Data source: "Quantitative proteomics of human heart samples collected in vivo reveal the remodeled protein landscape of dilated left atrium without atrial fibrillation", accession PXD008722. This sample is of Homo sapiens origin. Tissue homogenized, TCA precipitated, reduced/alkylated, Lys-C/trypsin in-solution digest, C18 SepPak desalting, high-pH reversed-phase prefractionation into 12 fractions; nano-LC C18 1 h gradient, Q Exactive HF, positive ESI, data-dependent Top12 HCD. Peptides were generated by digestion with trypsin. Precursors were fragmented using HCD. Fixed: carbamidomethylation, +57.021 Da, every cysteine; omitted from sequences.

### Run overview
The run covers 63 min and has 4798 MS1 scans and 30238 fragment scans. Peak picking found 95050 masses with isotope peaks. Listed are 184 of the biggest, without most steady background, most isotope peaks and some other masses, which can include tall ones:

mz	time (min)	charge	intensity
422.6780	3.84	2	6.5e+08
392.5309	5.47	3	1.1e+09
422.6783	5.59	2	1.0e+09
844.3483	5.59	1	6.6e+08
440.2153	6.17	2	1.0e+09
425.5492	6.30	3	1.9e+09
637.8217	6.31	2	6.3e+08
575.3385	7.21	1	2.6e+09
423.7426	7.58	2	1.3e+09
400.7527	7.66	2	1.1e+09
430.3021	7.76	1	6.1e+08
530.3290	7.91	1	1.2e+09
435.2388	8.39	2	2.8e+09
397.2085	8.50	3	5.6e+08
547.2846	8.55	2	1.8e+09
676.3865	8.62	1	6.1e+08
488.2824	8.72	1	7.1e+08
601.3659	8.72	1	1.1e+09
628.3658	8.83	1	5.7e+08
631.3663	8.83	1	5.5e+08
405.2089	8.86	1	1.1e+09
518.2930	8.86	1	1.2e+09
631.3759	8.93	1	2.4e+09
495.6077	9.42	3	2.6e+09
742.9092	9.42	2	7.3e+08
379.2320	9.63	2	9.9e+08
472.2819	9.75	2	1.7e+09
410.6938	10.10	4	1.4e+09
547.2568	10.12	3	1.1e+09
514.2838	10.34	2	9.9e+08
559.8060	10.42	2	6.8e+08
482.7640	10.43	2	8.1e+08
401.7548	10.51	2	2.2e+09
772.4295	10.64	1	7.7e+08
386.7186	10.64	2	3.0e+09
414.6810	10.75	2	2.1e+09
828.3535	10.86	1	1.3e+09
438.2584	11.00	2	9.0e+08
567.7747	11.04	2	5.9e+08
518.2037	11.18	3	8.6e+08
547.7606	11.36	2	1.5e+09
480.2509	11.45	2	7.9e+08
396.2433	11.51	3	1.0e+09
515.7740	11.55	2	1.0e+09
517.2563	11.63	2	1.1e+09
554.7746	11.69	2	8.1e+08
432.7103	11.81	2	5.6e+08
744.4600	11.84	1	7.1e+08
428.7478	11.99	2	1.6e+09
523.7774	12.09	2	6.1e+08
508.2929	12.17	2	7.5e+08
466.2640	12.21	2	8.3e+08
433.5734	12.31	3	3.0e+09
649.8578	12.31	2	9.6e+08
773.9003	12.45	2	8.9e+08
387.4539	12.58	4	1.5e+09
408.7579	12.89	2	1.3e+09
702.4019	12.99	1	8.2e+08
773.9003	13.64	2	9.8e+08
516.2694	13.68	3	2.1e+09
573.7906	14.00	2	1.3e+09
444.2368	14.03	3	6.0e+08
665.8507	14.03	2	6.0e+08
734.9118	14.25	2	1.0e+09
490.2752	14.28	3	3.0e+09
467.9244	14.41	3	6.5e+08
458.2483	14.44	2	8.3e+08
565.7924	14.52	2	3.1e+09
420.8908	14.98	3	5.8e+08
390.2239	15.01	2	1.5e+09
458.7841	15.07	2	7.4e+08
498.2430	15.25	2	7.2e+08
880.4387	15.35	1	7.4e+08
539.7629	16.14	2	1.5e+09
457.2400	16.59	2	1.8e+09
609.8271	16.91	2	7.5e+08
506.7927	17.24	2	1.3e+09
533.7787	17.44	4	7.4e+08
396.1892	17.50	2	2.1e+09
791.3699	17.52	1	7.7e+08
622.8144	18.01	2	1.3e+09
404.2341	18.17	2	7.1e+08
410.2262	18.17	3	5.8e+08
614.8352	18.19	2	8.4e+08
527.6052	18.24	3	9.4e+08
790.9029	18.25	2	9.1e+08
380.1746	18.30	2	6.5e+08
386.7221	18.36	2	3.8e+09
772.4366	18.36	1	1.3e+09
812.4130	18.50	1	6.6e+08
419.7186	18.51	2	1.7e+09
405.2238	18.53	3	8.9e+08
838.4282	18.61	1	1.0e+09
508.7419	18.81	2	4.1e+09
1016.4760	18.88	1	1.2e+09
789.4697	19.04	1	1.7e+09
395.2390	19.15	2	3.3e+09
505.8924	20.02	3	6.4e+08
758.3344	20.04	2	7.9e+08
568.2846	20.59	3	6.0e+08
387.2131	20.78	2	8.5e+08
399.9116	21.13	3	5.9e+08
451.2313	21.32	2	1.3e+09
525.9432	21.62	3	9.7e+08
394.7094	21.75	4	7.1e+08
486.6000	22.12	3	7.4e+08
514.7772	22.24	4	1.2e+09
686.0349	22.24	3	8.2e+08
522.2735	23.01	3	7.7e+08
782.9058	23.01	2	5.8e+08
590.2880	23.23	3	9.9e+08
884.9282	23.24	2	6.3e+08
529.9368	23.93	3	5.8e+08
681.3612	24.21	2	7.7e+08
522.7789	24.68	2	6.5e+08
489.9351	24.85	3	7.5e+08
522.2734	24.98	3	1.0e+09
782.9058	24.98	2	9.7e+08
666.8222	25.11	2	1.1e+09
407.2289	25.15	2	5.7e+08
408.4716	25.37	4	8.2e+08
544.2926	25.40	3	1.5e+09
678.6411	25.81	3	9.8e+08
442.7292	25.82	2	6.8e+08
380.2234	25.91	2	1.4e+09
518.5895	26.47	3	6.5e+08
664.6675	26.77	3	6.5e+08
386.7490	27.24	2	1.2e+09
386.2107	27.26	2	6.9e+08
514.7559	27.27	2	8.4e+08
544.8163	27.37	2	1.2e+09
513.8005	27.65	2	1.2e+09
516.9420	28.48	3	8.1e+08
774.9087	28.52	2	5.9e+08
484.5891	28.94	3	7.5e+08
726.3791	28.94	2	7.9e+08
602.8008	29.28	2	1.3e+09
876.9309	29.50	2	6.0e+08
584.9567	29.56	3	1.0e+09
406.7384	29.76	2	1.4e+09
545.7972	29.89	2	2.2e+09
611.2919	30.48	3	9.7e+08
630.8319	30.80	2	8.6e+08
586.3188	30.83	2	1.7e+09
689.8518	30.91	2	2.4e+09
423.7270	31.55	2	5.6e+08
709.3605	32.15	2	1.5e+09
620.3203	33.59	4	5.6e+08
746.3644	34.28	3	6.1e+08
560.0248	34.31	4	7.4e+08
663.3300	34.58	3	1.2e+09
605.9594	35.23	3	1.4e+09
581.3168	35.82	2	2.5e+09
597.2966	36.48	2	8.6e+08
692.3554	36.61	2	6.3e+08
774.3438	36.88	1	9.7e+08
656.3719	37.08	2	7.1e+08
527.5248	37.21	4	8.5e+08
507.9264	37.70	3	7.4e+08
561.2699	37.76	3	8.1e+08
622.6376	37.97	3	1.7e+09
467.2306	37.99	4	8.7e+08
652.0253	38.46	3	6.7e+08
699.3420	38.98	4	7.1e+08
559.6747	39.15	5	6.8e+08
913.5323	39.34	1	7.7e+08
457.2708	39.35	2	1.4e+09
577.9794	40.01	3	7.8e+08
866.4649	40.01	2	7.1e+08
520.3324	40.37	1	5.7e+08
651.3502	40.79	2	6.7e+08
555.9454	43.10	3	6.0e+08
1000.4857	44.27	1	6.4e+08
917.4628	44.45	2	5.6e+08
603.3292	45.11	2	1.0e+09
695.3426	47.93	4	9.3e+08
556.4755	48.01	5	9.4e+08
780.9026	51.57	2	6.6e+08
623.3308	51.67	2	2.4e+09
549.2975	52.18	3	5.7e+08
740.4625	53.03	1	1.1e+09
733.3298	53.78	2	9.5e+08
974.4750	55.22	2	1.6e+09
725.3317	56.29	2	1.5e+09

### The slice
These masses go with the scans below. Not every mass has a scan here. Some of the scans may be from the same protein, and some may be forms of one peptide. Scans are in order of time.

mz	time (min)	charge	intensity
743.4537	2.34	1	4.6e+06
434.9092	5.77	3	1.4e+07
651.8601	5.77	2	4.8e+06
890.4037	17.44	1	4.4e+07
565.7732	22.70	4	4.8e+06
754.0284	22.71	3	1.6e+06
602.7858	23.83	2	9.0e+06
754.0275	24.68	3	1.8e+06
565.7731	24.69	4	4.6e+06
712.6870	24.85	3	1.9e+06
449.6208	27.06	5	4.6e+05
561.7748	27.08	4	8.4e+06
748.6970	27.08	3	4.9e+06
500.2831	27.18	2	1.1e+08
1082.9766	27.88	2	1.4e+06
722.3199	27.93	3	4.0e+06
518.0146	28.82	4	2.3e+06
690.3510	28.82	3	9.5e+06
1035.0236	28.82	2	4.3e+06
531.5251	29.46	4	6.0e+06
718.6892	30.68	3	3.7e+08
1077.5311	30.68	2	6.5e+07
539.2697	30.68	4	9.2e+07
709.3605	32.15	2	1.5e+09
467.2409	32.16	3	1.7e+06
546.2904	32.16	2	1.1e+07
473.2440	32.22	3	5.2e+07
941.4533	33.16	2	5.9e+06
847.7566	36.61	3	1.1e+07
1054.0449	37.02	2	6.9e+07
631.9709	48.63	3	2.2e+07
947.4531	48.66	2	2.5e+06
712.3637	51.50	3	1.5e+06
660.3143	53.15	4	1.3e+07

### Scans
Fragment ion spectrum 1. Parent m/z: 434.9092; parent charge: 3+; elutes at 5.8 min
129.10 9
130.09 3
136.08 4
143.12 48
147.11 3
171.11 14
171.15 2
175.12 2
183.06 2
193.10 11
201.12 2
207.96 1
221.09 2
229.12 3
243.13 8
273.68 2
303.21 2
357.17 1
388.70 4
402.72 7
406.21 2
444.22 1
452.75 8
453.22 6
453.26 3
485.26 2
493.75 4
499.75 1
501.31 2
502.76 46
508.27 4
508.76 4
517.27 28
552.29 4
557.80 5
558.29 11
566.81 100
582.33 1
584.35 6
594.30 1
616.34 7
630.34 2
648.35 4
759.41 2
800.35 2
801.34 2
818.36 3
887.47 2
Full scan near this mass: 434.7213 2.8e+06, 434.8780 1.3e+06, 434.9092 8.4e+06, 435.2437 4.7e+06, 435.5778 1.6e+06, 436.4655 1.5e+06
Best hit: AVVEQTERSRK, 99%
Ions assigned:
566.81: y9^2
143.12: a2
517.27: y8^2
171.11: b2
558.29: y9-NH3^2
129.10: y1-H2O
452.75: y7^2
616.34: y10^2
557.80: y9-H2O^2
508.27: y8-H2O^2
508.76: y8-NH3^2
130.09: y1-NH3
147.11: y1
229.12: VE internal
201.12: VE-CO internal
273.68: y4^2
887.47: y7-NH3
303.21: y2
759.41: y6-NH3

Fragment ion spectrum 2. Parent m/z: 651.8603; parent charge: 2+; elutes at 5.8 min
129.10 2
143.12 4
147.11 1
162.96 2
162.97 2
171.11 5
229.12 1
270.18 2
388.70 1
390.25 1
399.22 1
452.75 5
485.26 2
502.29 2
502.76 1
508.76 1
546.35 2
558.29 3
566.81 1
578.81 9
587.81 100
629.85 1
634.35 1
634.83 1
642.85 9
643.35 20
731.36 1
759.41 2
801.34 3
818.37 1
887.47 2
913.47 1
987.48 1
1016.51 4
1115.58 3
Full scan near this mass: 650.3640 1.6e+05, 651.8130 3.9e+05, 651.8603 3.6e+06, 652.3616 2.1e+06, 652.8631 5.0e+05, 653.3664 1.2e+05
The same neutral mass as scan 1, at another charge and at about the same time. The peaks in common include scan 1's b2, y1, y7^2 and y9^2.
Best hit: AVVEQTERSRK, 99%
Ions assigned:
643.35: parent-NH3^2
578.81: b10^2
642.85: parent-H2O^2
171.11: b2
452.75: y7^2
143.12: a2
1016.51: y8-NH3
1115.58: y9-NH3
558.29: y9-NH3^2
887.47: y7-NH3
546.35: y4
129.10: y1-H2O
270.18: b3
759.41: y6-NH3
566.81: y9^2
913.47: b8
508.76: y8-NH3^2
390.25: y3
399.22: b4
147.11: y1

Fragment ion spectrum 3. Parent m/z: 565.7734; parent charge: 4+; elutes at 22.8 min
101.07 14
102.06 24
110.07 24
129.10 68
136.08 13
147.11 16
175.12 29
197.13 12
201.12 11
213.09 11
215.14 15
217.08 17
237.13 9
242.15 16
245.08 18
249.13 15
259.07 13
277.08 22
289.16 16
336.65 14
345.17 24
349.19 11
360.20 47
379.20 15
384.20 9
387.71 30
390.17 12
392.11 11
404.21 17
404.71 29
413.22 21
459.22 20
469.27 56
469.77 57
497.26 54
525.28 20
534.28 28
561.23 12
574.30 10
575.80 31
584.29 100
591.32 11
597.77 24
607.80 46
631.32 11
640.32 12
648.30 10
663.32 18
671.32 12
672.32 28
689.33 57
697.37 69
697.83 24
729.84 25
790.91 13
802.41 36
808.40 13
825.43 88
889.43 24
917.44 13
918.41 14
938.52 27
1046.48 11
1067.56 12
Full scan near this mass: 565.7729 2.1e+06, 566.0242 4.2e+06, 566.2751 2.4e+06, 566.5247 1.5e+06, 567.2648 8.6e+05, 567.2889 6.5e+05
Best hit: KKMEGDLN[+0.9840]EM[+15.9949]EIQLSHANR, 99%
Ions assigned:
584.29: y5
825.43: y7
697.37: y6
129.10: b2^2
469.77: y8^2
689.33: b6
497.26: y4
360.20: y3
607.80: y10^2
802.41: b7
575.80: y10-CH4SO^2
404.71: y7-NH3^2
175.12: y1
534.28: y9^2
672.32: y11^2
938.52: y8
729.84: y12^2
102.06: E immonium
345.17: b6^2
697.83: y12-CH4SO^2
110.07: H immonium
277.08: EM[+15.9949] internal
413.22: y7^2
525.28: y9-H2O^2
459.22: b8^2
663.32: y11-H2O^2
245.08: N[+0.9840]E internal
404.21: y7-H2O^2
217.08: N[+0.9840]E-CO internal
242.15: IQ internal
289.16: y2
249.13: y4^2
336.65: b6-NH3^2
101.07: Q immonium
917.44: b8
259.07: EM[+15.9949]-H2O internal
808.40: y7-NH3
1067.56: y9
671.32: b6-H2O
390.17: M[+15.9949]EI internal
640.32: y11-CH4SO^2
349.19: y6^2
1046.48: b9
201.12: LS internal
392.11: N[+0.9840]EM[+15.9949] internal
574.30: b5

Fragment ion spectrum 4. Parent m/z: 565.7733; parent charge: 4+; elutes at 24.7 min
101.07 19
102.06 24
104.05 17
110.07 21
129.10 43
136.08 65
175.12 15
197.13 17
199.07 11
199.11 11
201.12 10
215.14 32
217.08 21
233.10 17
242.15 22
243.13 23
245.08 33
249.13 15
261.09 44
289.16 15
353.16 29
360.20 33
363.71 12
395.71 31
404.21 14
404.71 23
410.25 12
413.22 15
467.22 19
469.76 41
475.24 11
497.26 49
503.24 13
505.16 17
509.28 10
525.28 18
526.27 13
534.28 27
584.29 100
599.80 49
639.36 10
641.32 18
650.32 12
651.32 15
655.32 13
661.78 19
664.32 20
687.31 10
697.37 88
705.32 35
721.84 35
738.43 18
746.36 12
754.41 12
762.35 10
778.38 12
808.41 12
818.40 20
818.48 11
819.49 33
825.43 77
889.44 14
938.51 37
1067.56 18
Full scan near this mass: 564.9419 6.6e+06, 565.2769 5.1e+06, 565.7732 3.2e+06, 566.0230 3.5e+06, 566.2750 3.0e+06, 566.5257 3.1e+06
The same precursor as scan 3, but 2 min later. A modification may sit on another residue here, which would move the fragments between the two sites. The peaks in common include that scan's y5, y6, y7, y7^2, y8, y8^2, y9 and y9^2.
Best hit: KKM[+15.9949]EGDLN[+0.9840]EMEIQLSHANR, 99%
Ions assigned:
584.29: y5
697.37: y6
825.43: y7
497.26: y4
599.80: y10^2
261.09: EM internal
129.10: b2^2
469.76: y8^2
938.51: y8
705.32: b6
721.84: y12^2
245.08: N[+0.9840]E internal
360.20: y3
215.14: EI-CO internal
353.16: b6^2
534.28: y9^2
102.06: E immonium
404.71: y7-NH3^2
243.13: EI internal
242.15: IQ internal
217.08: N[+0.9840]E-CO internal
110.07: H immonium
664.32: y11^2
818.40: b7
101.07: Q immonium
661.78: b11^2
467.22: b8^2
1067.56: y9
641.32: b6-CH4SO
525.28: y9-H2O^2
233.10: EM-CO internal
104.05: M immonium
505.16: N[+0.9840]EME internal
175.12: y1
413.22: y7^2
249.13: y4^2
289.16: y2
404.21: y7-H2O^2
655.32: y11-H2O^2
808.41: y7-NH3
778.38: y13^2
754.41: b7-CH4SO
687.31: b6-H2O
201.12: LS internal

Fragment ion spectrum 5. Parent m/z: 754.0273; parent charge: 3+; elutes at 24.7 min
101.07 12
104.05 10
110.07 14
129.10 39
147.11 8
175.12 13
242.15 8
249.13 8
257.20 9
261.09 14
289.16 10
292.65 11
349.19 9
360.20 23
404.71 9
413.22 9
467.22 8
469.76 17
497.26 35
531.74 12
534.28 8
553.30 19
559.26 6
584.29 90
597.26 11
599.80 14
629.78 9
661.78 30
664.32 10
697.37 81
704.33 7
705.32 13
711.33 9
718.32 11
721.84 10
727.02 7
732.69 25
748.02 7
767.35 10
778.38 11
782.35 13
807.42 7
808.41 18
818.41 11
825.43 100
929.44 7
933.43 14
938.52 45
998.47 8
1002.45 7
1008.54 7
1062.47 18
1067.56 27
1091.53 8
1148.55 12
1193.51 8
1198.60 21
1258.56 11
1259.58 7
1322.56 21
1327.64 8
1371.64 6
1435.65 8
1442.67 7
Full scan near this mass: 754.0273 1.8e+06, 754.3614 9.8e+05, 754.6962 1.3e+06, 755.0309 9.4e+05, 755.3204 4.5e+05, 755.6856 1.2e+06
The same neutral mass as scan 4, in a different charge state and at about the same time. Recurring here: that scan's y8, y8^2, y9, y9^2, y10^2, y11^2, y12^2 and y13^2.
Best hit: KKM[+15.9949]EGDLN[+0.9840]EMEIQLSHANR, 99%
Ions assigned:
825.43: y7
584.29: y5
697.37: y6
938.52: y8
129.10: b2^2
497.26: y4
661.78: b11^2
1067.56: y9
732.69: parent-CH4SO^3
360.20: y3
1322.56: b11
1198.60: y10
1062.47: b9
808.41: y7-NH3
469.76: y8^2
261.09: EM internal
599.80: y10^2
110.07: H immonium
933.43: b8
705.32: b6
782.35: b13^2
175.12: y1
101.07: Q immonium
531.74: b9^2
718.32: b12^2
818.41: b7
292.65: y5^2
1258.56: b11-CH4SO
778.38: y13^2
597.26: b10^2
721.84: y12^2
104.05: M immonium
664.32: y11^2
289.16: y2
257.20: b2
413.22: y7^2
404.71: y7-NH3^2
349.19: y6^2
711.33: y18^3
242.15: IQ internal
1435.65: b12
467.22: b8^2
1327.64: y11
998.47: b9-CH4SO
534.28: y9^2
1193.51: b10
249.13: y4^2
748.02: parent-H2O^3
807.42: y7-H2O
1002.45: y17^2
1442.67: y12
1371.64: b12-CH4SO

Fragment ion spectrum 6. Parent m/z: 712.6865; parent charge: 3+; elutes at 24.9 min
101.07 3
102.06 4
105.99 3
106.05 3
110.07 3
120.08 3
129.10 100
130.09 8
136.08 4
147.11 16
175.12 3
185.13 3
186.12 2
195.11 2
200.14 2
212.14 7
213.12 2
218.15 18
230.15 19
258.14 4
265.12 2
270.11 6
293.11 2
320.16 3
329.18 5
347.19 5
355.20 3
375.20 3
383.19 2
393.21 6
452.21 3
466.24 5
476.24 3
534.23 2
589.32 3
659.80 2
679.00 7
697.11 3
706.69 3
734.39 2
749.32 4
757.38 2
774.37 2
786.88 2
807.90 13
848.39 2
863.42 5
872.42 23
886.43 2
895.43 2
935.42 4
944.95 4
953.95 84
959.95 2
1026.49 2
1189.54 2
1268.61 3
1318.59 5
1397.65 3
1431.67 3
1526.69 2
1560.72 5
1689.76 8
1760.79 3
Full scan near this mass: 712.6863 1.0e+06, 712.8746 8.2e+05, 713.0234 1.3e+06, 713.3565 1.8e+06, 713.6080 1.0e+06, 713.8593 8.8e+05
Best hit: TKYETD[-18.0106]AIQRTEELEEAK, 70% / TKYETDAIQRT[-18.0106]EELEEAK, 10%
Ions assigned, assuming the first:
129.10: y1-H2O
953.95: y16^2
872.42: y15^2
230.15: b2
218.15: y2
147.11: y1
807.90: y14^2
130.09: y1-NH3
212.14: b2-H2O
679.00: y17^3
393.21: b3
270.11: TD[-18.0106]A internal
347.19: y3
863.42: y15-H2O^2
329.18: y3-H2O
102.06: E immonium
944.95: y16-H2O^2
136.08: Y immonium
476.24: y4
706.69: parent-H2O^3
101.07: Q immonium
589.32: y5
375.20: b3-H2O
185.13: AI internal
383.19: TD[-18.0106]AI internal
213.12: b2-NH3
200.14: y2-H2O
265.12: YE-CO internal
757.38: y13^2
886.43: b8-H2O
293.11: YE internal
774.37: b13^2
895.43: b15^2
959.95: b16^2

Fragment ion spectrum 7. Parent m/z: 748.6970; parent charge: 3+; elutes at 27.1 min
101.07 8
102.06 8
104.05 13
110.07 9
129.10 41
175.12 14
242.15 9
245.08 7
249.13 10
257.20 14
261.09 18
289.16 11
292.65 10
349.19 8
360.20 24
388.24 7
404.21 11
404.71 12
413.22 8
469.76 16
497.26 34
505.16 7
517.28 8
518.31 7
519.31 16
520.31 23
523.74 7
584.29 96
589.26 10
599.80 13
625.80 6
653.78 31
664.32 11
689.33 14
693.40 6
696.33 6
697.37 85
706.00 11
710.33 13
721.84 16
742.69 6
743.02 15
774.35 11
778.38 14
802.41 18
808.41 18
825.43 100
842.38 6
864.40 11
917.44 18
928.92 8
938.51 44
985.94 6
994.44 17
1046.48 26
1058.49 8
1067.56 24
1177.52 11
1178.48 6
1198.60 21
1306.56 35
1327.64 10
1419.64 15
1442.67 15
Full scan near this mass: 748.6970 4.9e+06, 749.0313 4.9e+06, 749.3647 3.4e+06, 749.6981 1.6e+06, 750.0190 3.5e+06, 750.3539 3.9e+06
Against scan 5, the neutral mass is about 15.99 Da lighter. The peaks in common include that scan's y9, y10, y10^2, y11, y11^2, y12, y12^2 and y13^2. Shifted by that mass, divided by the ion's charge: scan 5's b6 to 689.33, b7 to 802.41, b8 to 917.44, b9 to 1046.48, b9^2 to 523.74.
Best hit: KKMEGDLN[+0.9840]EMEIQLSHANR, 99%
Ions assigned:
825.43: y7
584.29: y5
697.37: y6
938.51: y8
129.10: b2^2
1306.56: b11
497.26: y4
653.78: b11^2
1046.48: b9
1067.56: y9
360.20: y3
1198.60: y10
917.44: b8
261.09: ME internal
802.41: b7
808.41: y7-NH3
994.44: y17^2
469.76: y8^2
721.84: y12^2
1442.67: y12
1419.64: b12
743.02: parent-NH3^3
175.12: y1
689.33: b6
778.38: y13^2
257.20: b2
104.05: M immonium
710.33: b12^2
599.80: y10^2
404.71: y7-NH3^2
864.40: y15^2
706.00: y18^3
664.32: y11^2
289.16: y2
404.21: y7-H2O^2
1177.52: b10
774.35: b13^2
249.13: y4^2
292.65: y5^2
589.26: b10^2
1327.64: y11
110.07: H immonium
242.15: IQ internal
102.06: E immonium
349.19: y6^2
928.92: y16^2
413.22: y7^2
1058.49: y18^2
517.28: b4
101.07: Q immonium
523.74: b9^2
245.08: N[+0.9840]E internal
505.16: N[+0.9840]EME internal
388.24: b3
742.69: parent-H2O^3
985.94: y17-NH3^2

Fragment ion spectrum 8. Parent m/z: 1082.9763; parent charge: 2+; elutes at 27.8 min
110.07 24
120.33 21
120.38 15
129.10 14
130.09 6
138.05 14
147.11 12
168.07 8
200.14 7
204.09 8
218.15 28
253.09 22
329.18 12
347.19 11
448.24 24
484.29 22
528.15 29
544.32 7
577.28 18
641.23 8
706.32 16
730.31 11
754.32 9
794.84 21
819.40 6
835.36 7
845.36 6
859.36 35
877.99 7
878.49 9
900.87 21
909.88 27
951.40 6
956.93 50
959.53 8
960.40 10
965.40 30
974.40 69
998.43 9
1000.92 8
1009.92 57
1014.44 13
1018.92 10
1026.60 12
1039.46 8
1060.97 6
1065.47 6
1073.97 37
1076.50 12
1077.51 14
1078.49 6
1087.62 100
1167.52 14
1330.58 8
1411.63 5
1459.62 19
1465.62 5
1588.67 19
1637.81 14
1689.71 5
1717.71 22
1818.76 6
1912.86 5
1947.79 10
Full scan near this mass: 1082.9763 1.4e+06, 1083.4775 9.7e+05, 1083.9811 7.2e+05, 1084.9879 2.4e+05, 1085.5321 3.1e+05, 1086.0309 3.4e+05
Best hit: HDCDLLREQYEEETEAK, 99%
Ions assigned:
974.40: b15^2
1009.92: b16^2
956.93: y15^2
1073.97: parent-H2O^2
859.36: b13^2
965.40: b15-H2O^2
528.15: b4
218.15: y2
909.88: b14^2
110.07: H immonium
448.24: y4
253.09: b2
1717.71: b13
900.87: b14-H2O^2
794.84: b12^2
1588.67: b12
1459.62: b11
577.28: y5
706.32: y6
1637.81: y13
1167.52: b9
129.10: y1-H2O
1014.44: y16^2
329.18: y3-H2O
147.11: y1
730.31: b11^2
347.19: y3
1947.79: b15
754.32: b6
998.43: y8
641.23: b5
1330.58: b10
1039.46: b8
1000.92: b16-H2O^2
200.14: y2-H2O
835.36: y7
819.40: y13^2
1818.76: b14
130.09: y1-NH3
1689.71: a13
1411.63: y11
1912.86: y15

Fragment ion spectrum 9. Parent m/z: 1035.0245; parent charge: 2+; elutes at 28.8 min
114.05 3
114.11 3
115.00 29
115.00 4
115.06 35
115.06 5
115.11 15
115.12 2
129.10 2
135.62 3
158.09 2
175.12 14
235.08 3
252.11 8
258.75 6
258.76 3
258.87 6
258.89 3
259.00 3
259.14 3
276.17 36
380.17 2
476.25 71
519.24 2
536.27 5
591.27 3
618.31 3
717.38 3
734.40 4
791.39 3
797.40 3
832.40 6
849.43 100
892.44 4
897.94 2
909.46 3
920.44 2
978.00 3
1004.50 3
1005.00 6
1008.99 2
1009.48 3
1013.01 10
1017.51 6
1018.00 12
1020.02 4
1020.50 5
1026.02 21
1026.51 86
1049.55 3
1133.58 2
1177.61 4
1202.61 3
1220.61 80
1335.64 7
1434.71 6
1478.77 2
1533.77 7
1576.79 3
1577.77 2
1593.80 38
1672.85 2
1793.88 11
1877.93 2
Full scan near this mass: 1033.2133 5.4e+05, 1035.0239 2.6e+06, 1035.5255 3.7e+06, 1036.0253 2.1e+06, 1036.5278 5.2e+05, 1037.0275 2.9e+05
Best hit: NHQRVVDSLQTSLDAETR, 99%
Ions assigned:
849.43: b7
1026.51: parent-NH3^2
1220.61: y11
476.25: y4
1593.80: b14
276.17: y2
1026.02: parent-H2O^2
175.12: y1
1793.88: b16
252.11: b2
1335.64: y12
1533.77: y14
832.40: b7-NH3
1434.71: y13
1020.50: y9
536.27: b4
892.44: y8
734.40: b6
1177.61: b10
978.00: y17^2
591.27: y5
259.14: y2-NH3
235.08: b2-NH3
618.31: b5-NH3
909.46: y16^2
1049.55: b9
1202.61: y11-H2O
797.40: b14^2
717.38: b6-NH3
791.39: y7
1478.77: b13
1133.58: y10
519.24: b4-NH3
380.17: b3
158.09: y1-NH3
1672.85: y15-NH3

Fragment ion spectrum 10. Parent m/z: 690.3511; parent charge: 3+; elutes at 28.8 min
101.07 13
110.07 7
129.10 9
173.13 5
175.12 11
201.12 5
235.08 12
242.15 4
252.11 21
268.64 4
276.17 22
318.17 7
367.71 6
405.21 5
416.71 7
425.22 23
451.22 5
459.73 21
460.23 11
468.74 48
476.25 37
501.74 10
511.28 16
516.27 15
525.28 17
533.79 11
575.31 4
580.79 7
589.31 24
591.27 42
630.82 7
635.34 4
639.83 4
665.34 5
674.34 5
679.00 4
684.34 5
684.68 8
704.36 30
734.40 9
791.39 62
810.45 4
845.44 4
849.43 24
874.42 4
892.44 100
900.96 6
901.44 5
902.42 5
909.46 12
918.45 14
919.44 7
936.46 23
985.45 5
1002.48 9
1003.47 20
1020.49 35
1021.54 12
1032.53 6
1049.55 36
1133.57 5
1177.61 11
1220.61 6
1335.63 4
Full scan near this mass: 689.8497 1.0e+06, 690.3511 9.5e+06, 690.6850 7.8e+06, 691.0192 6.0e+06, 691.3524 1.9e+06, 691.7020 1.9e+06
The same neutral mass as scan 9, in a different charge state and at about the same time. Recurring here: that scan's y4, y5, y7, y8, y9, y10, y11 and y12.
Best hit: NHQRVVDSLQTSLDAETR, 99%
Ions assigned:
892.44: y8
791.39: y7
468.74: b8^2
591.27: y5
476.25: y4
1049.55: b9
1020.49: y9
704.36: y6
589.31: b10^2
849.43: b7
425.22: b7^2
936.46: b8
276.17: y2
252.11: b2
459.73: b8-H2O^2
1003.47: y9-NH3
525.28: b9^2
516.27: b9-H2O^2
918.45: b8-H2O
101.07: Q immonium
235.08: b2-NH3
1177.61: b10
175.12: y1
460.23: b8-NH3^2
501.74: y9-H2O^2
734.40: b6
1002.48: y9-H2O
684.68: parent-NH3^3
416.71: b7-NH3^2
630.82: b11-H2O^2
318.17: b5^2
580.79: b10-NH3^2
919.44: b8-NH3
110.07: H immonium
1220.61: y11
1032.53: b9-NH3
367.71: b6^2
900.96: y16-NH3^2
173.13: SL-CO internal
201.12: SL internal
684.34: parent-H2O^3
1133.57: y10
405.21: y3
674.34: b12-H2O^2
1335.63: y12
639.83: b11^2
874.42: y8-H2O
268.64: b4^2
242.15: LQ internal
635.34: b5
845.44: y15^2

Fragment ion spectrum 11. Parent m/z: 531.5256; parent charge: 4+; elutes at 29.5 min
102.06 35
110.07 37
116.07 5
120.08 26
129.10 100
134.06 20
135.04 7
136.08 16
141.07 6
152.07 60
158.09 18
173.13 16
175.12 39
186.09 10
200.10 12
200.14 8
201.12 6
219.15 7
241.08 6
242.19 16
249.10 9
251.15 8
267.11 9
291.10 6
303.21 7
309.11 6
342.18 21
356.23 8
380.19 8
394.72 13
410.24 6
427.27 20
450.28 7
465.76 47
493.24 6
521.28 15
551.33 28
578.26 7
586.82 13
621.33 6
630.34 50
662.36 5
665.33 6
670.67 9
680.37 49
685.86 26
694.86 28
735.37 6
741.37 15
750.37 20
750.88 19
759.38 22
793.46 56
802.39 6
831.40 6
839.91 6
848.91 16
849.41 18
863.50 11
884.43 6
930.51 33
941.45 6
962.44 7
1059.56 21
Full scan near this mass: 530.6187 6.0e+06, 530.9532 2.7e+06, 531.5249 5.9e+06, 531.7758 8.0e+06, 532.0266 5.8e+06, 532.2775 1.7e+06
Best hit: unknown

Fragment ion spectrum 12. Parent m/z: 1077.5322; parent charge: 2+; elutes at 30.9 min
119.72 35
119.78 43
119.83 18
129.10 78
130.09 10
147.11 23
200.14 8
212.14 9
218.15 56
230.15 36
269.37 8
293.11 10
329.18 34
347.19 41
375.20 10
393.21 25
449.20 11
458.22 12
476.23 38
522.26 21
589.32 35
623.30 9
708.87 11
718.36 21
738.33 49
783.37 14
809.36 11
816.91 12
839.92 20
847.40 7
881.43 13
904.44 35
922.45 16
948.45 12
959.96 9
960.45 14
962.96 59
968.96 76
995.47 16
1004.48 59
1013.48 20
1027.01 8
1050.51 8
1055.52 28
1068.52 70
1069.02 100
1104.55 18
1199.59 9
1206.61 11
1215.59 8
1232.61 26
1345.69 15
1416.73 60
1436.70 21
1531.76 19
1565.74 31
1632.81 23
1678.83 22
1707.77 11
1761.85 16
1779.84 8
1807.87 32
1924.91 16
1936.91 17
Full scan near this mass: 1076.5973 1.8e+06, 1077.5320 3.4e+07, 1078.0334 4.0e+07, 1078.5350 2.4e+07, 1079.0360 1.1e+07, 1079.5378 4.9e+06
Best hit: TKYETDAIQRTEELEEAK, 99%
Ions assigned:
1069.02: parent-NH3^2
129.10: y1-H2O
968.96: b16^2
1068.52: parent-H2O^2
1416.73: y12
962.96: y16^2
1004.48: b17^2
218.15: y2
738.33: b6
347.19: y3
476.23: y4
230.15: b2
904.44: b15^2
589.32: y5
329.18: y3-H2O
1807.87: b15
1565.74: b13
1232.61: y10
393.21: b3
147.11: y1
1632.81: y14
1678.83: b14
718.36: y6
1436.70: b12
522.26: b4
839.92: b14^2
1531.76: y13
1104.55: y9
1936.91: b16
1924.91: y16
1761.85: y15
922.45: b8
995.47: b17-H2O^2
1345.69: y11
960.45: b16-NH3^2
783.37: b13^2
881.43: y15^2
458.22: y4-H2O
948.45: y8
816.91: y14^2
1206.61: b10
809.36: b7
708.87: y12^2
375.20: b3-H2O
130.09: y1-NH3
293.11: YE internal
959.96: b16-H2O^2
212.14: b2-H2O
623.30: b5
1027.01: y17^2
1050.51: b9
1215.59: y10-NH3
200.14: y2-H2O
847.40: y7

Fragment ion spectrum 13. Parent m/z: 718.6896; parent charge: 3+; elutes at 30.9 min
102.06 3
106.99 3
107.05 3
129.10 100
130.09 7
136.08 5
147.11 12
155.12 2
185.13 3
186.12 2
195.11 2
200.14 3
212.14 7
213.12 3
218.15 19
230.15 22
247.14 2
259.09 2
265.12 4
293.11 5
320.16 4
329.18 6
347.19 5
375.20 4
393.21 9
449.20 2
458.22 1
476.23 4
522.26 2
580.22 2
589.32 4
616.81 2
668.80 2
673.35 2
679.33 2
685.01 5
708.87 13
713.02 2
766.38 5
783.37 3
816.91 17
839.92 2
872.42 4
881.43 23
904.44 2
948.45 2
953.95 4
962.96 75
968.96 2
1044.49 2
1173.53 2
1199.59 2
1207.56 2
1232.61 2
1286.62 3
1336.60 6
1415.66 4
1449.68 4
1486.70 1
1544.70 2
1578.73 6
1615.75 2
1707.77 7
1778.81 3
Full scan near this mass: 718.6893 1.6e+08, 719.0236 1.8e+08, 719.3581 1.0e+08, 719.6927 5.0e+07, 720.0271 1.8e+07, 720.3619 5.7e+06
The same neutral mass as scan 12, in a different charge state and at about the same time. The peaks in common include scan 12's y4, y5, y8, y10, y12^2, y14^2, y15^2 and y16^2.
Best hit: TKYETDAIQRTEELEEAK, 99%
Ions assigned:
129.10: y1-H2O
962.96: y16^2
881.43: y15^2
230.15: b2
218.15: y2
816.91: y14^2
708.87: y12^2
147.11: y1
393.21: b3
212.14: b2-H2O
130.09: y1-NH3
329.18: y3-H2O
347.19: y3
136.08: Y immonium
685.01: y17^3
293.11: YE internal
766.38: y13^2
476.23: y4
872.42: y15-H2O^2
953.95: y16-H2O^2
265.12: YE-CO internal
375.20: b3-H2O
589.32: y5
185.13: AI internal
213.12: b2-NH3
200.14: y2-H2O
102.06: E immonium
783.37: b13^2
948.45: y8
522.26: b4
968.96: b16^2
713.02: parent-NH3^3
904.44: b15^2
259.09: EE internal
1232.61: y10
673.35: y11^2
839.92: b14^2
616.81: y10^2
458.22: y4-H2O

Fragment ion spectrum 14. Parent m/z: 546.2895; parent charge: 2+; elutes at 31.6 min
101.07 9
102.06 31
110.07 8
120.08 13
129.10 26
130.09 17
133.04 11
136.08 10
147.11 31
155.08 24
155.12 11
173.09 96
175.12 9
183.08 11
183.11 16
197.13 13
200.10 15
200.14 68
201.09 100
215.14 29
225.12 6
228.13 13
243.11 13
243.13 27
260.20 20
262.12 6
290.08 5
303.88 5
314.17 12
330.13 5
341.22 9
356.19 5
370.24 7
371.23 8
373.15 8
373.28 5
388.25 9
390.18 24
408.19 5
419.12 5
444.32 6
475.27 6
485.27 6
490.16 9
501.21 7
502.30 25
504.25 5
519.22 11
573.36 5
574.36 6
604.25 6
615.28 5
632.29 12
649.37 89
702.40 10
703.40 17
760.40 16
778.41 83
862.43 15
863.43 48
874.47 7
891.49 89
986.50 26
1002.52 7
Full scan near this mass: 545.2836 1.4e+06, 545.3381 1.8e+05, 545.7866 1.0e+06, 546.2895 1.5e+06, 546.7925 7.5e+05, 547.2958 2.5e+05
Best hit: AQ[+0.9840]LEFNQIK, 95%
Ions assigned:
201.09: b2
173.09: a2
891.49: y7
649.37: y5
778.41: y6
102.06: E immonium
147.11: y1
215.14: Q[+0.9840]L-CO internal
243.13: Q[+0.9840]L internal
129.10: y1-H2O
502.30: y4
390.18: FNQ internal
260.20: y2
130.09: y1-NH3
760.40: y6-H2O
243.11: NQ internal
120.08: F immonium
314.17: b3
183.08: b2-H2O
519.22: EFNQ internal
388.25: y3
101.07: Q immonium
371.23: y3-NH3
370.24: y3-H2O
874.47: y7-NH3
1002.52: y8-H2O
485.27: y4-NH3
262.12: FN internal
356.19: NQI internal
504.25: LEFN internal

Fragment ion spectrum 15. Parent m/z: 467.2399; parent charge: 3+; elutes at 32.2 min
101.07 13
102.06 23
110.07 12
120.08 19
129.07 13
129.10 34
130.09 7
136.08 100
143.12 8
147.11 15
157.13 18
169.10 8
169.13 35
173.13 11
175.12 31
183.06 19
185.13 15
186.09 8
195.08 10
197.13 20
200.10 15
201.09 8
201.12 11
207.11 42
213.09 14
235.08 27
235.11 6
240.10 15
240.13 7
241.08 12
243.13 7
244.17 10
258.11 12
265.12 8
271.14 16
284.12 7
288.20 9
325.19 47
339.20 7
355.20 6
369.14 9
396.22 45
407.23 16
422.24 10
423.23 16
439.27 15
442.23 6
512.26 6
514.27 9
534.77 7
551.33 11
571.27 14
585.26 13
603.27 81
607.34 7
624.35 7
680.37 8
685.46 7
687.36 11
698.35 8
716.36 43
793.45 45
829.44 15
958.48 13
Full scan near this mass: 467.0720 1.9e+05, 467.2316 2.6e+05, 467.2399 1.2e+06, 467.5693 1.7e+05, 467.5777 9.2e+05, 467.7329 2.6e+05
Best hit: LAEQELIET[-18.0106]SER, 40% / LAEQELIETS[-18.0106]ER, 30% / LAEQELIETSE[-18.0106]R, 10% / LAEQELIE[-18.0106]TSER, 10%
Ions assigned, assuming the first:
603.27: y5
716.36: y6
175.12: y1
102.06: E immonium
157.13: a2
829.44: y7
185.13: b2
571.27: b5
585.26: y5-H2O
101.07: Q immonium
958.48: y8
698.35: y6-H2O
534.77: y9-H2O^2
442.23: b4

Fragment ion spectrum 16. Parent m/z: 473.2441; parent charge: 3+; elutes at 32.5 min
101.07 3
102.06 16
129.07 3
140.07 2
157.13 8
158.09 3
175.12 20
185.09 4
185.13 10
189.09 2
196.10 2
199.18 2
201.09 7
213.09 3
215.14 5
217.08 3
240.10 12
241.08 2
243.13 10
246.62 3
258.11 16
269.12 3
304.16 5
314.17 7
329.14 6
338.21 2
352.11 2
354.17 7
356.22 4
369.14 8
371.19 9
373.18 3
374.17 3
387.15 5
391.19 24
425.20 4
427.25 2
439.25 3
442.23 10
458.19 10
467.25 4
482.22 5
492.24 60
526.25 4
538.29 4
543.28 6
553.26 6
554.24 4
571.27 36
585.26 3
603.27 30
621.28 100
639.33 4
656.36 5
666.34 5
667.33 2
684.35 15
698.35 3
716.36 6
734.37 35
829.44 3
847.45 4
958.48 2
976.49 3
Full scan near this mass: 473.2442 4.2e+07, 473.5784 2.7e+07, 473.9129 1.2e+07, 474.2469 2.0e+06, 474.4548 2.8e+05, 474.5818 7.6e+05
Best hit: LAEQELIETSER, 99%
Ions assigned:
621.28: y5
492.24: y4
571.27: b5
734.37: y6
603.27: y5-H2O
391.19: y3
175.12: y1
102.06: E immonium
258.11: EQ internal
684.35: b6
240.10: EQ-H2O internal
243.13: EL internal
458.19: AEQE internal
185.13: b2
442.23: b4
371.19: QEL internal
157.13: a2
369.14: EQE-H2O internal
201.09: AE internal
314.17: b3
716.36: y6-H2O
329.14: AEQ internal
543.28: a5
553.26: b5-H2O
215.14: EL-CO internal
304.16: y2
656.36: a6
387.15: EQE internal
666.34: b6-H2O
554.24: b5-NH3
425.20: b4-NH3
847.45: y7
356.22: ELI internal
158.09: y1-NH3
374.17: y3-NH3
246.62: y4^2
976.49: y8
829.44: y7-H2O
217.08: SE internal
101.07: Q immonium
373.18: y3-H2O
338.21: ELI-H2O internal
196.10: y3^2
189.09: TS internal
958.48: y8-H2O
667.33: b6-NH3

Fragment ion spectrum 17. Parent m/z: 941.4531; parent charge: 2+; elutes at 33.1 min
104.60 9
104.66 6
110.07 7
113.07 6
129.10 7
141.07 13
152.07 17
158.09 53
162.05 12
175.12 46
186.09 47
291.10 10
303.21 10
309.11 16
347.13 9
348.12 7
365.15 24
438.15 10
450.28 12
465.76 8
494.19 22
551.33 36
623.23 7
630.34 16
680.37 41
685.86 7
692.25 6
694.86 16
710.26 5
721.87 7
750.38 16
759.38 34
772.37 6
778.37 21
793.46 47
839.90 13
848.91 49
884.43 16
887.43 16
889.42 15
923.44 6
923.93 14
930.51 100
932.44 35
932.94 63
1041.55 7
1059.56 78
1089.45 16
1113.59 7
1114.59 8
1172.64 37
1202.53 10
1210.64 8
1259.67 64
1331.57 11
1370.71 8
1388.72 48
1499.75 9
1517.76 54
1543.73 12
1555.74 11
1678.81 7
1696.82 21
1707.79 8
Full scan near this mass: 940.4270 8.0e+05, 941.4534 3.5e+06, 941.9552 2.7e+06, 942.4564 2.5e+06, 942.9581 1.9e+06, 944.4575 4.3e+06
Best hit: unidentified

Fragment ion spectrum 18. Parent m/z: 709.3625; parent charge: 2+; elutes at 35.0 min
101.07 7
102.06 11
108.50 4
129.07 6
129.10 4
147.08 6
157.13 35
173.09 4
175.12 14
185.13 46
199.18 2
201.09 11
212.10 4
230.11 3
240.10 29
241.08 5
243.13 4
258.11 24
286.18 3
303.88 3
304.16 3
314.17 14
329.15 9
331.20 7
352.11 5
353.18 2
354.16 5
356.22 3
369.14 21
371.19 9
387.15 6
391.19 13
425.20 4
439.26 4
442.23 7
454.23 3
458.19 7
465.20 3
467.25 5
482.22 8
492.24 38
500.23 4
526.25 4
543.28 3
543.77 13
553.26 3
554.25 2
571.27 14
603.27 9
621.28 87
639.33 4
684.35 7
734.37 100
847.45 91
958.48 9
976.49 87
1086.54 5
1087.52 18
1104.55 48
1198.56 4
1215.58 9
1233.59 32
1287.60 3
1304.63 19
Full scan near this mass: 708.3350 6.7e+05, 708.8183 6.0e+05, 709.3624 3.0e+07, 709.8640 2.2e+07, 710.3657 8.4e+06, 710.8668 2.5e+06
Same neutral mass as scan 16, at another charge, but 2 min later. The peaks in common include that scan's y1, y2, y3, y4, y5, y6, y7 and y8.
Best hit: LAEQELIETSER, 99%
Ions assigned:
734.37: y6
847.45: y7
621.28: y5
976.49: y8
1104.55: y9
185.13: b2
492.24: y4
157.13: a2
1233.59: y10
240.10: EQ-H2O internal
258.11: EQ internal
369.14: EQE-H2O internal
1304.63: y11
1087.52: y9-NH3
175.12: y1
314.17: b3
571.27: b5
391.19: y3
543.77: y9-H2O^2
201.09: AE internal
102.06: E immonium
371.19: QEL internal
329.15: AEQ internal
603.27: y5-H2O
958.48: y8-H2O
1215.58: y10-H2O
442.23: b4
458.19: AEQE internal
101.07: Q immonium
684.35: b6
387.15: EQE internal
1086.54: y9-H2O
425.20: b4-NH3
173.09: AE-CO internal
500.23: EQEL internal
243.13: EL internal
553.26: b5-H2O
230.11: EQ-CO internal
286.18: a3
304.16: y2
543.28: a5
1287.60: y11-NH3
356.22: ELI internal
554.25: b5-NH3
353.18: QEL-H2O internal

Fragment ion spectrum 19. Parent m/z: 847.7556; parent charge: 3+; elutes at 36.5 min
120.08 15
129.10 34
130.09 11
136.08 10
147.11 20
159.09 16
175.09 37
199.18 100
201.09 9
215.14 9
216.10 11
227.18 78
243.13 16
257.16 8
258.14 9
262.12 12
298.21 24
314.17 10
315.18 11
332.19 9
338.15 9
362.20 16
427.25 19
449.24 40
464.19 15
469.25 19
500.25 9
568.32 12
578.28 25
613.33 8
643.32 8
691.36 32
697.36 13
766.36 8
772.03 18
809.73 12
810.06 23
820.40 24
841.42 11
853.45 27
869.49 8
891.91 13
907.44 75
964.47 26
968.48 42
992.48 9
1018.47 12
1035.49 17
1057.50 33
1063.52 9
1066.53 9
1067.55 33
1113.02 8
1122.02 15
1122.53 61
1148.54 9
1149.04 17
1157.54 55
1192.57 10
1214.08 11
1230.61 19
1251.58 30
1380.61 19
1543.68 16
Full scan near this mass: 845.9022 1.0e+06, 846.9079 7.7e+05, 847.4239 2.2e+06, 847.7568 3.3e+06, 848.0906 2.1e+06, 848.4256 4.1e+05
Best hit: ILAEWKQKYEESQSELESSQK picked at isotope +1, 99%
Ions assigned:
199.18: a2
227.18: b2
907.44: y8
1122.53: y10
1157.54: y19^2
449.24: y4
129.10: y1-H2O
1057.50: y17^2
691.36: y6
1251.58: y11
964.47: y16^2
578.28: y5
298.21: b3
820.40: y7
810.06: y20^3 iso1
147.11: y1
1380.61: y12
427.25: b4
772.03: y19^3
1035.49: y9
1149.04: y19-NH3^2
362.20: y3
159.09: W immonium
243.13: EL internal
1543.68: y13
1122.02: y18^2
891.91: y15-NH3^2
1018.47: y9-NH3
809.73: y20^3
315.18: WK internal
841.42: parent-H2O^3
130.09: y1-NH3
216.10: SQ internal
1214.08: y20^2
314.17: LAE internal
136.08: Y immonium
258.14: y2-NH3
201.09: AE internal
500.25: LAEW internal
215.14: EL-CO internal
1148.54: y19-H2O^2
869.49: b7
257.16: y2-H2O
613.33: b5
1113.02: y18-H2O^2

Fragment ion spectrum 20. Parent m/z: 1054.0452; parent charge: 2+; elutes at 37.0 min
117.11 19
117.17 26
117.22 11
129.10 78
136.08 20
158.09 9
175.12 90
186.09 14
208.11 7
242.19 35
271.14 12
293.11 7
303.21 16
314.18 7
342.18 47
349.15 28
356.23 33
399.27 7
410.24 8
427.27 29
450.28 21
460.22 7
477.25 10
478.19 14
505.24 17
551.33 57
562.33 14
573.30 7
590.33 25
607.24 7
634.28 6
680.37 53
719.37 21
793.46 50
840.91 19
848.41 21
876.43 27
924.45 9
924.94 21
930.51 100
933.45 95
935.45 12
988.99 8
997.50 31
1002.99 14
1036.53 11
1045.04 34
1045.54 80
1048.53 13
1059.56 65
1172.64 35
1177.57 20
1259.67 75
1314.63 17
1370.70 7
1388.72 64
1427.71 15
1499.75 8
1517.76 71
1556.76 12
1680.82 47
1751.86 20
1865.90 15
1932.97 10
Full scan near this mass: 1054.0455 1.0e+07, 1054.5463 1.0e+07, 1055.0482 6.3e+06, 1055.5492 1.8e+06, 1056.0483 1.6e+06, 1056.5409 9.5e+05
Best hit: LKNAYEESLEHLETFKR, 99%
Ions assigned:
930.51: y7
933.45: y15^2
175.12: y1
1045.54: parent-NH3^2
1259.67: y10
1517.76: y12
1059.56: y8
1388.72: y11
551.33: y4
680.37: y5
793.46: y6
1680.82: y13
1172.64: y9
242.19: b2
1045.04: parent-H2O^2
356.23: b3
997.50: y16^2
427.27: b4
349.15: NAY internal
876.43: y14^2
590.33: b5
719.37: b6
450.28: y3
848.41: b7
924.94: y15-NH3^2
1751.86: y14
136.08: Y immonium
1177.57: b10
840.91: y13^2
1314.63: b11
303.21: y2
1427.71: b12
1865.90: y15
478.19: NAYE internal
186.09: NA internal
562.33: a5
1048.53: b9
1556.76: b13
935.45: b8
1932.97: b16
477.25: KNAY internal
158.09: y1-NH3
924.45: y15-H2O^2
1499.75: y12-H2O
410.24: b4-NH3
988.99: y16-NH3^2
399.27: a4
1370.70: y11-H2O
573.30: b5-NH3
293.11: YE internal
314.18: KNA internal

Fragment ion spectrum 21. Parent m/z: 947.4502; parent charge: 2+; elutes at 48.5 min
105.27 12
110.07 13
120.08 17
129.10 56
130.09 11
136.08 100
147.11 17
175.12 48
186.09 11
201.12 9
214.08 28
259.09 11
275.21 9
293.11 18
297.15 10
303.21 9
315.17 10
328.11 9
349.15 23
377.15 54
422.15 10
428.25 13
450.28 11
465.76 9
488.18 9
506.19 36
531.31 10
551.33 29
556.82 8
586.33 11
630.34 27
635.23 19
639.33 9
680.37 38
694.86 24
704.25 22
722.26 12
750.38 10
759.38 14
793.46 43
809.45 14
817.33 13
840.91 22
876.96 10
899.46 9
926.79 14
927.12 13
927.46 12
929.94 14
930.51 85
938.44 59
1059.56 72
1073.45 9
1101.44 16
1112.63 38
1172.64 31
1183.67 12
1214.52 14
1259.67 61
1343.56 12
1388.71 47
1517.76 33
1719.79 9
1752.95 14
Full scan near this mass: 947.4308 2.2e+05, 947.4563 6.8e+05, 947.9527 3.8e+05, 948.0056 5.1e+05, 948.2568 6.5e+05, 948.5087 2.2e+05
Compared with scan 20, the neutral mass is about 213.19 Da lighter. Shared peaks include that scan's y6, y7, y8, y9, y10, y11, y12 and y13^2. Moved by the same mass: that scan's b4 to 214.08 (b2 here), b5 to 377.15 (b3 here), b6 to 506.19 (b4 here), b7 to 635.23 (b5 here), b8 to 722.26 (b6 here).
Best hit: [+27.9949]-NAYEESLEHLETFKR, 90%
Ions assigned:
136.08: Y immonium
930.51: y7
1059.56: y8
1259.67: y10
938.44: parent-H2O^2
377.15: b3
175.12: y1
1388.71: y11
793.46: y6
680.37: y5
506.19: b4
1517.76: y12
1172.64: y9
551.33: y4
214.08: b2
630.34: y10^2
694.86: y11^2
349.15: a3
840.91: y13^2
704.25: b6-H2O
635.23: b5
293.11: YE internal
120.08: F immonium
1101.44: b9
759.38: y12^2
1214.52: b10
817.33: b7-H2O
110.07: H immonium
722.26: b6
259.09: EE internal
450.28: y3
186.09: a2
422.15: YEE internal
750.38: y12-H2O^2
488.18: b4-H2O
201.12: SL internal
1073.45: a9
465.76: y7^2
1719.79: b14
303.21: y2

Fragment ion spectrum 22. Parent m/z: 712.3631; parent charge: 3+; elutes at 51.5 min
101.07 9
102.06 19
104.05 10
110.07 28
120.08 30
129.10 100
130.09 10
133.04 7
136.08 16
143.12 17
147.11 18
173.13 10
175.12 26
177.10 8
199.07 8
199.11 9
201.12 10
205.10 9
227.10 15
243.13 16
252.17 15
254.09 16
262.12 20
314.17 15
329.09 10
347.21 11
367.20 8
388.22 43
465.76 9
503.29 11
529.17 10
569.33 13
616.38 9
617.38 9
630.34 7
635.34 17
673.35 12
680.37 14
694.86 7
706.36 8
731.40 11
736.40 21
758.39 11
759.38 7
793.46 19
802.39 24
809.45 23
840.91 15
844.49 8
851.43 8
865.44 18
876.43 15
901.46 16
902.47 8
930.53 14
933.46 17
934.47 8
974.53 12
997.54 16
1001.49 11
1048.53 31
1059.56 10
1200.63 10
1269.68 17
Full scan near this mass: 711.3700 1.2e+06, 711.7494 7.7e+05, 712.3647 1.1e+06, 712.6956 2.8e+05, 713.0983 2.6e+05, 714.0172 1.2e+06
Relative to scan 20, this peptide measures about 27.99 Da heavier. The peaks in common include that scan's y1, y5, y6, y8, y13^2, y14^2 and y15^2.
Best hit: [+27.9949]-LKNAYEESLEHLETFKR, 85%
Ions assigned:
120.08: F immonium
110.07: H immonium
175.12: y1
793.46: y6
102.06: E immonium
933.46: y15^2
136.08: Y immonium
840.91: y13^2
876.43: y14^2
252.17: b2-H2O
680.37: y5
1059.56: y8
465.76: y7^2
367.20: b3-NH3
706.36: parent-H2O^3
630.34: y10^2
759.38: y12^2
694.86: y11^2

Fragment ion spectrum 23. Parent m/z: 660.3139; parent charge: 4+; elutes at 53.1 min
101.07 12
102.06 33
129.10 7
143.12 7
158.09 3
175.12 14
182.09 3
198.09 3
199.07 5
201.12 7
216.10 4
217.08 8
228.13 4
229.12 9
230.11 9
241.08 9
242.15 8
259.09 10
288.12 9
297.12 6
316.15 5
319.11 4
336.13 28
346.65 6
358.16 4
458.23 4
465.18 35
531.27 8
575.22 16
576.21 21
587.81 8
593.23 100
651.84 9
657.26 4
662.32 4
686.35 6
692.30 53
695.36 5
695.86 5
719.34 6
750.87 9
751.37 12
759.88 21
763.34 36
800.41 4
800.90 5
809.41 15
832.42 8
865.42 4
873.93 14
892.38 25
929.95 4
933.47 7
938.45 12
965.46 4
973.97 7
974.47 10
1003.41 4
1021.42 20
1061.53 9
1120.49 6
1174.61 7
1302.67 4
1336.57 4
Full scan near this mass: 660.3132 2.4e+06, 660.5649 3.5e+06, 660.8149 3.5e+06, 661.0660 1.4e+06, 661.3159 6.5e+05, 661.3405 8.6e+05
Best hit: KKMESDLTQLQSEVEEAVQ[+0.9840]ECR, 80%
Ions assigned:
593.23: y4
692.30: y5
763.34: y6
102.06: E immonium
892.38: y7
576.21: y4-NH3
759.88: b13^2
1021.42: y8
575.22: y4-H2O
809.41: b14^2
873.93: b15^2
175.12: y1
938.45: b16^2
101.07: Q immonium
751.37: b13-NH3^2
259.09: EE internal
974.47: b17^2 iso1
230.11: TQ internal
750.87: b13-H2O^2
241.08: EE-H2O internal
1061.53: b9
651.84: b11^2
229.12: DL internal
288.12: y4-H2O^2
832.42: b7
217.08: ES internal
531.27: b9^2
242.15: QL internal
587.81: b10^2
129.10: b2^2
973.97: b17^2
1174.61: b10
933.47: b8
201.12: DL-CO internal
346.65: y5^2
1120.49: y9
686.35: b12-H2O^2
297.12: y4^2
719.34: b6
800.90: b14-NH3^2
695.86: b12^2 iso1
695.36: b12^2
316.15: SDL internal
199.07: ES-H2O internal
929.95: b16-NH3^2
458.23: b8-H2O^2
800.41: b14-H2O^2
865.42: b15-NH3^2
1302.67: b11
358.16: EVE internal
1336.57: y11
965.46: b17-NH3^2
1003.41: y8-H2O
216.10: QS internal
158.09: y1-NH3
198.09: QS-H2O internal

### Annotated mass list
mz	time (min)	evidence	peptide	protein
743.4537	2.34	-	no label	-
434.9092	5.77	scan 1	AVVEQTERSRK	MYH6 (or a close relative)
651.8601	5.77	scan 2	AVVEQTERSRK	MYH6 (or a close relative)
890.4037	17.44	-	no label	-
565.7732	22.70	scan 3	KKMEGDLN[+0.9840]EM[+15.9949]EIQLSHANR	MYH6 (or a close relative)
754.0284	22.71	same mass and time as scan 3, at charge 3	KKMEGDLN[+0.9840]EM[+15.9949]EIQLSHANR	MYH6 (or a close relative)
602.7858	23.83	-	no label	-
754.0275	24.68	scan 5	KKM[+15.9949]EGDLN[+0.9840]EMEIQLSHANR	MYH6 (or a close relative)
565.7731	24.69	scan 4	KKM[+15.9949]EGDLN[+0.9840]EMEIQLSHANR	MYH6 (or a close relative)
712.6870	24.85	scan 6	TKYETD[-18.0106]AIQRTEELEEAK (uncertain)	MYH6 (or a close relative), if the peptide is right
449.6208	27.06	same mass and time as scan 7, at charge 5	KKMEGDLN[+0.9840]EMEIQLSHANR	MYH6 (or a close relative)
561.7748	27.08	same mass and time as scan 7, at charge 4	KKMEGDLN[+0.9840]EMEIQLSHANR	MYH6 (or a close relative)
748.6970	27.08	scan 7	KKMEGDLN[+0.9840]EMEIQLSHANR	MYH6 (or a close relative)
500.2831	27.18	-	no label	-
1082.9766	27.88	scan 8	HDCDLLREQYEEETEAK	MYH6 (or a close relative)
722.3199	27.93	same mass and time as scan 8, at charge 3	HDCDLLREQYEEETEAK	MYH6 (or a close relative)
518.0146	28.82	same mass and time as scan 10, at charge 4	NHQRVVDSLQTSLDAETR	MYH6
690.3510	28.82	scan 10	NHQRVVDSLQTSLDAETR	MYH6
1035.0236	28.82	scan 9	NHQRVVDSLQTSLDAETR	MYH6
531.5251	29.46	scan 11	no label	-
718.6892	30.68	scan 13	TKYETDAIQRTEELEEAK	MYH6 (or a close relative)
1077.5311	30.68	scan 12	TKYETDAIQRTEELEEAK	MYH6 (or a close relative)
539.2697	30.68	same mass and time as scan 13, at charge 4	TKYETDAIQRTEELEEAK	MYH6 (or a close relative)
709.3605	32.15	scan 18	LAEQELIETSER	MYH6 (or a close relative)
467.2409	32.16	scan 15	LAEQELIET[-18.0106]SER (site uncertain)	MYH6 (or a close relative)
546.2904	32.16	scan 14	AQ[+0.9840]LEFNQIK	MYH6 (or a close relative)
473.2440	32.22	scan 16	LAEQELIETSER	MYH6 (or a close relative)
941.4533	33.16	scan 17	no label	-
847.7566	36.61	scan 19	ILAEWKQKYEESQSELESSQK picked at isotope +1	MYH6 (or a close relative)
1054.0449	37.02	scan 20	LKNAYEESLEHLETFKR	MYH6 (or a close relative)
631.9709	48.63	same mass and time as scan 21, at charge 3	[+27.9949]-NAYEESLEHLETFKR	MYH6 (or a close relative)
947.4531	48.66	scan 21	[+27.9949]-NAYEESLEHLETFKR	MYH6 (or a close relative)
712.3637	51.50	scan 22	[+27.9949]-LKNAYEESLEHLETFKR	MYH6 (or a close relative)
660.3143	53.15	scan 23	KKMESDLTQLQSEVEEAVQ[+0.9840]ECR (uncertain)	MYH6, if the peptide is right

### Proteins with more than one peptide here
- Scans 1, 2, 3, 4, 5, 7, 8, 9, 10, 12, 13, 14, 15, 16, 18, 19, 20, 21 and 22: 10 peptides of Myosin-6 (MYH6, P13533). These scans cover residues 1340-1356, 1375-1392, 1454-1474, 1486-1502, 1563-1571, 1591-1608, 1618-1636 and 1692-1714 of its 1939 residues. 9 of the peptides could also come from a close relative. Scans 6 and 23 may belong here too.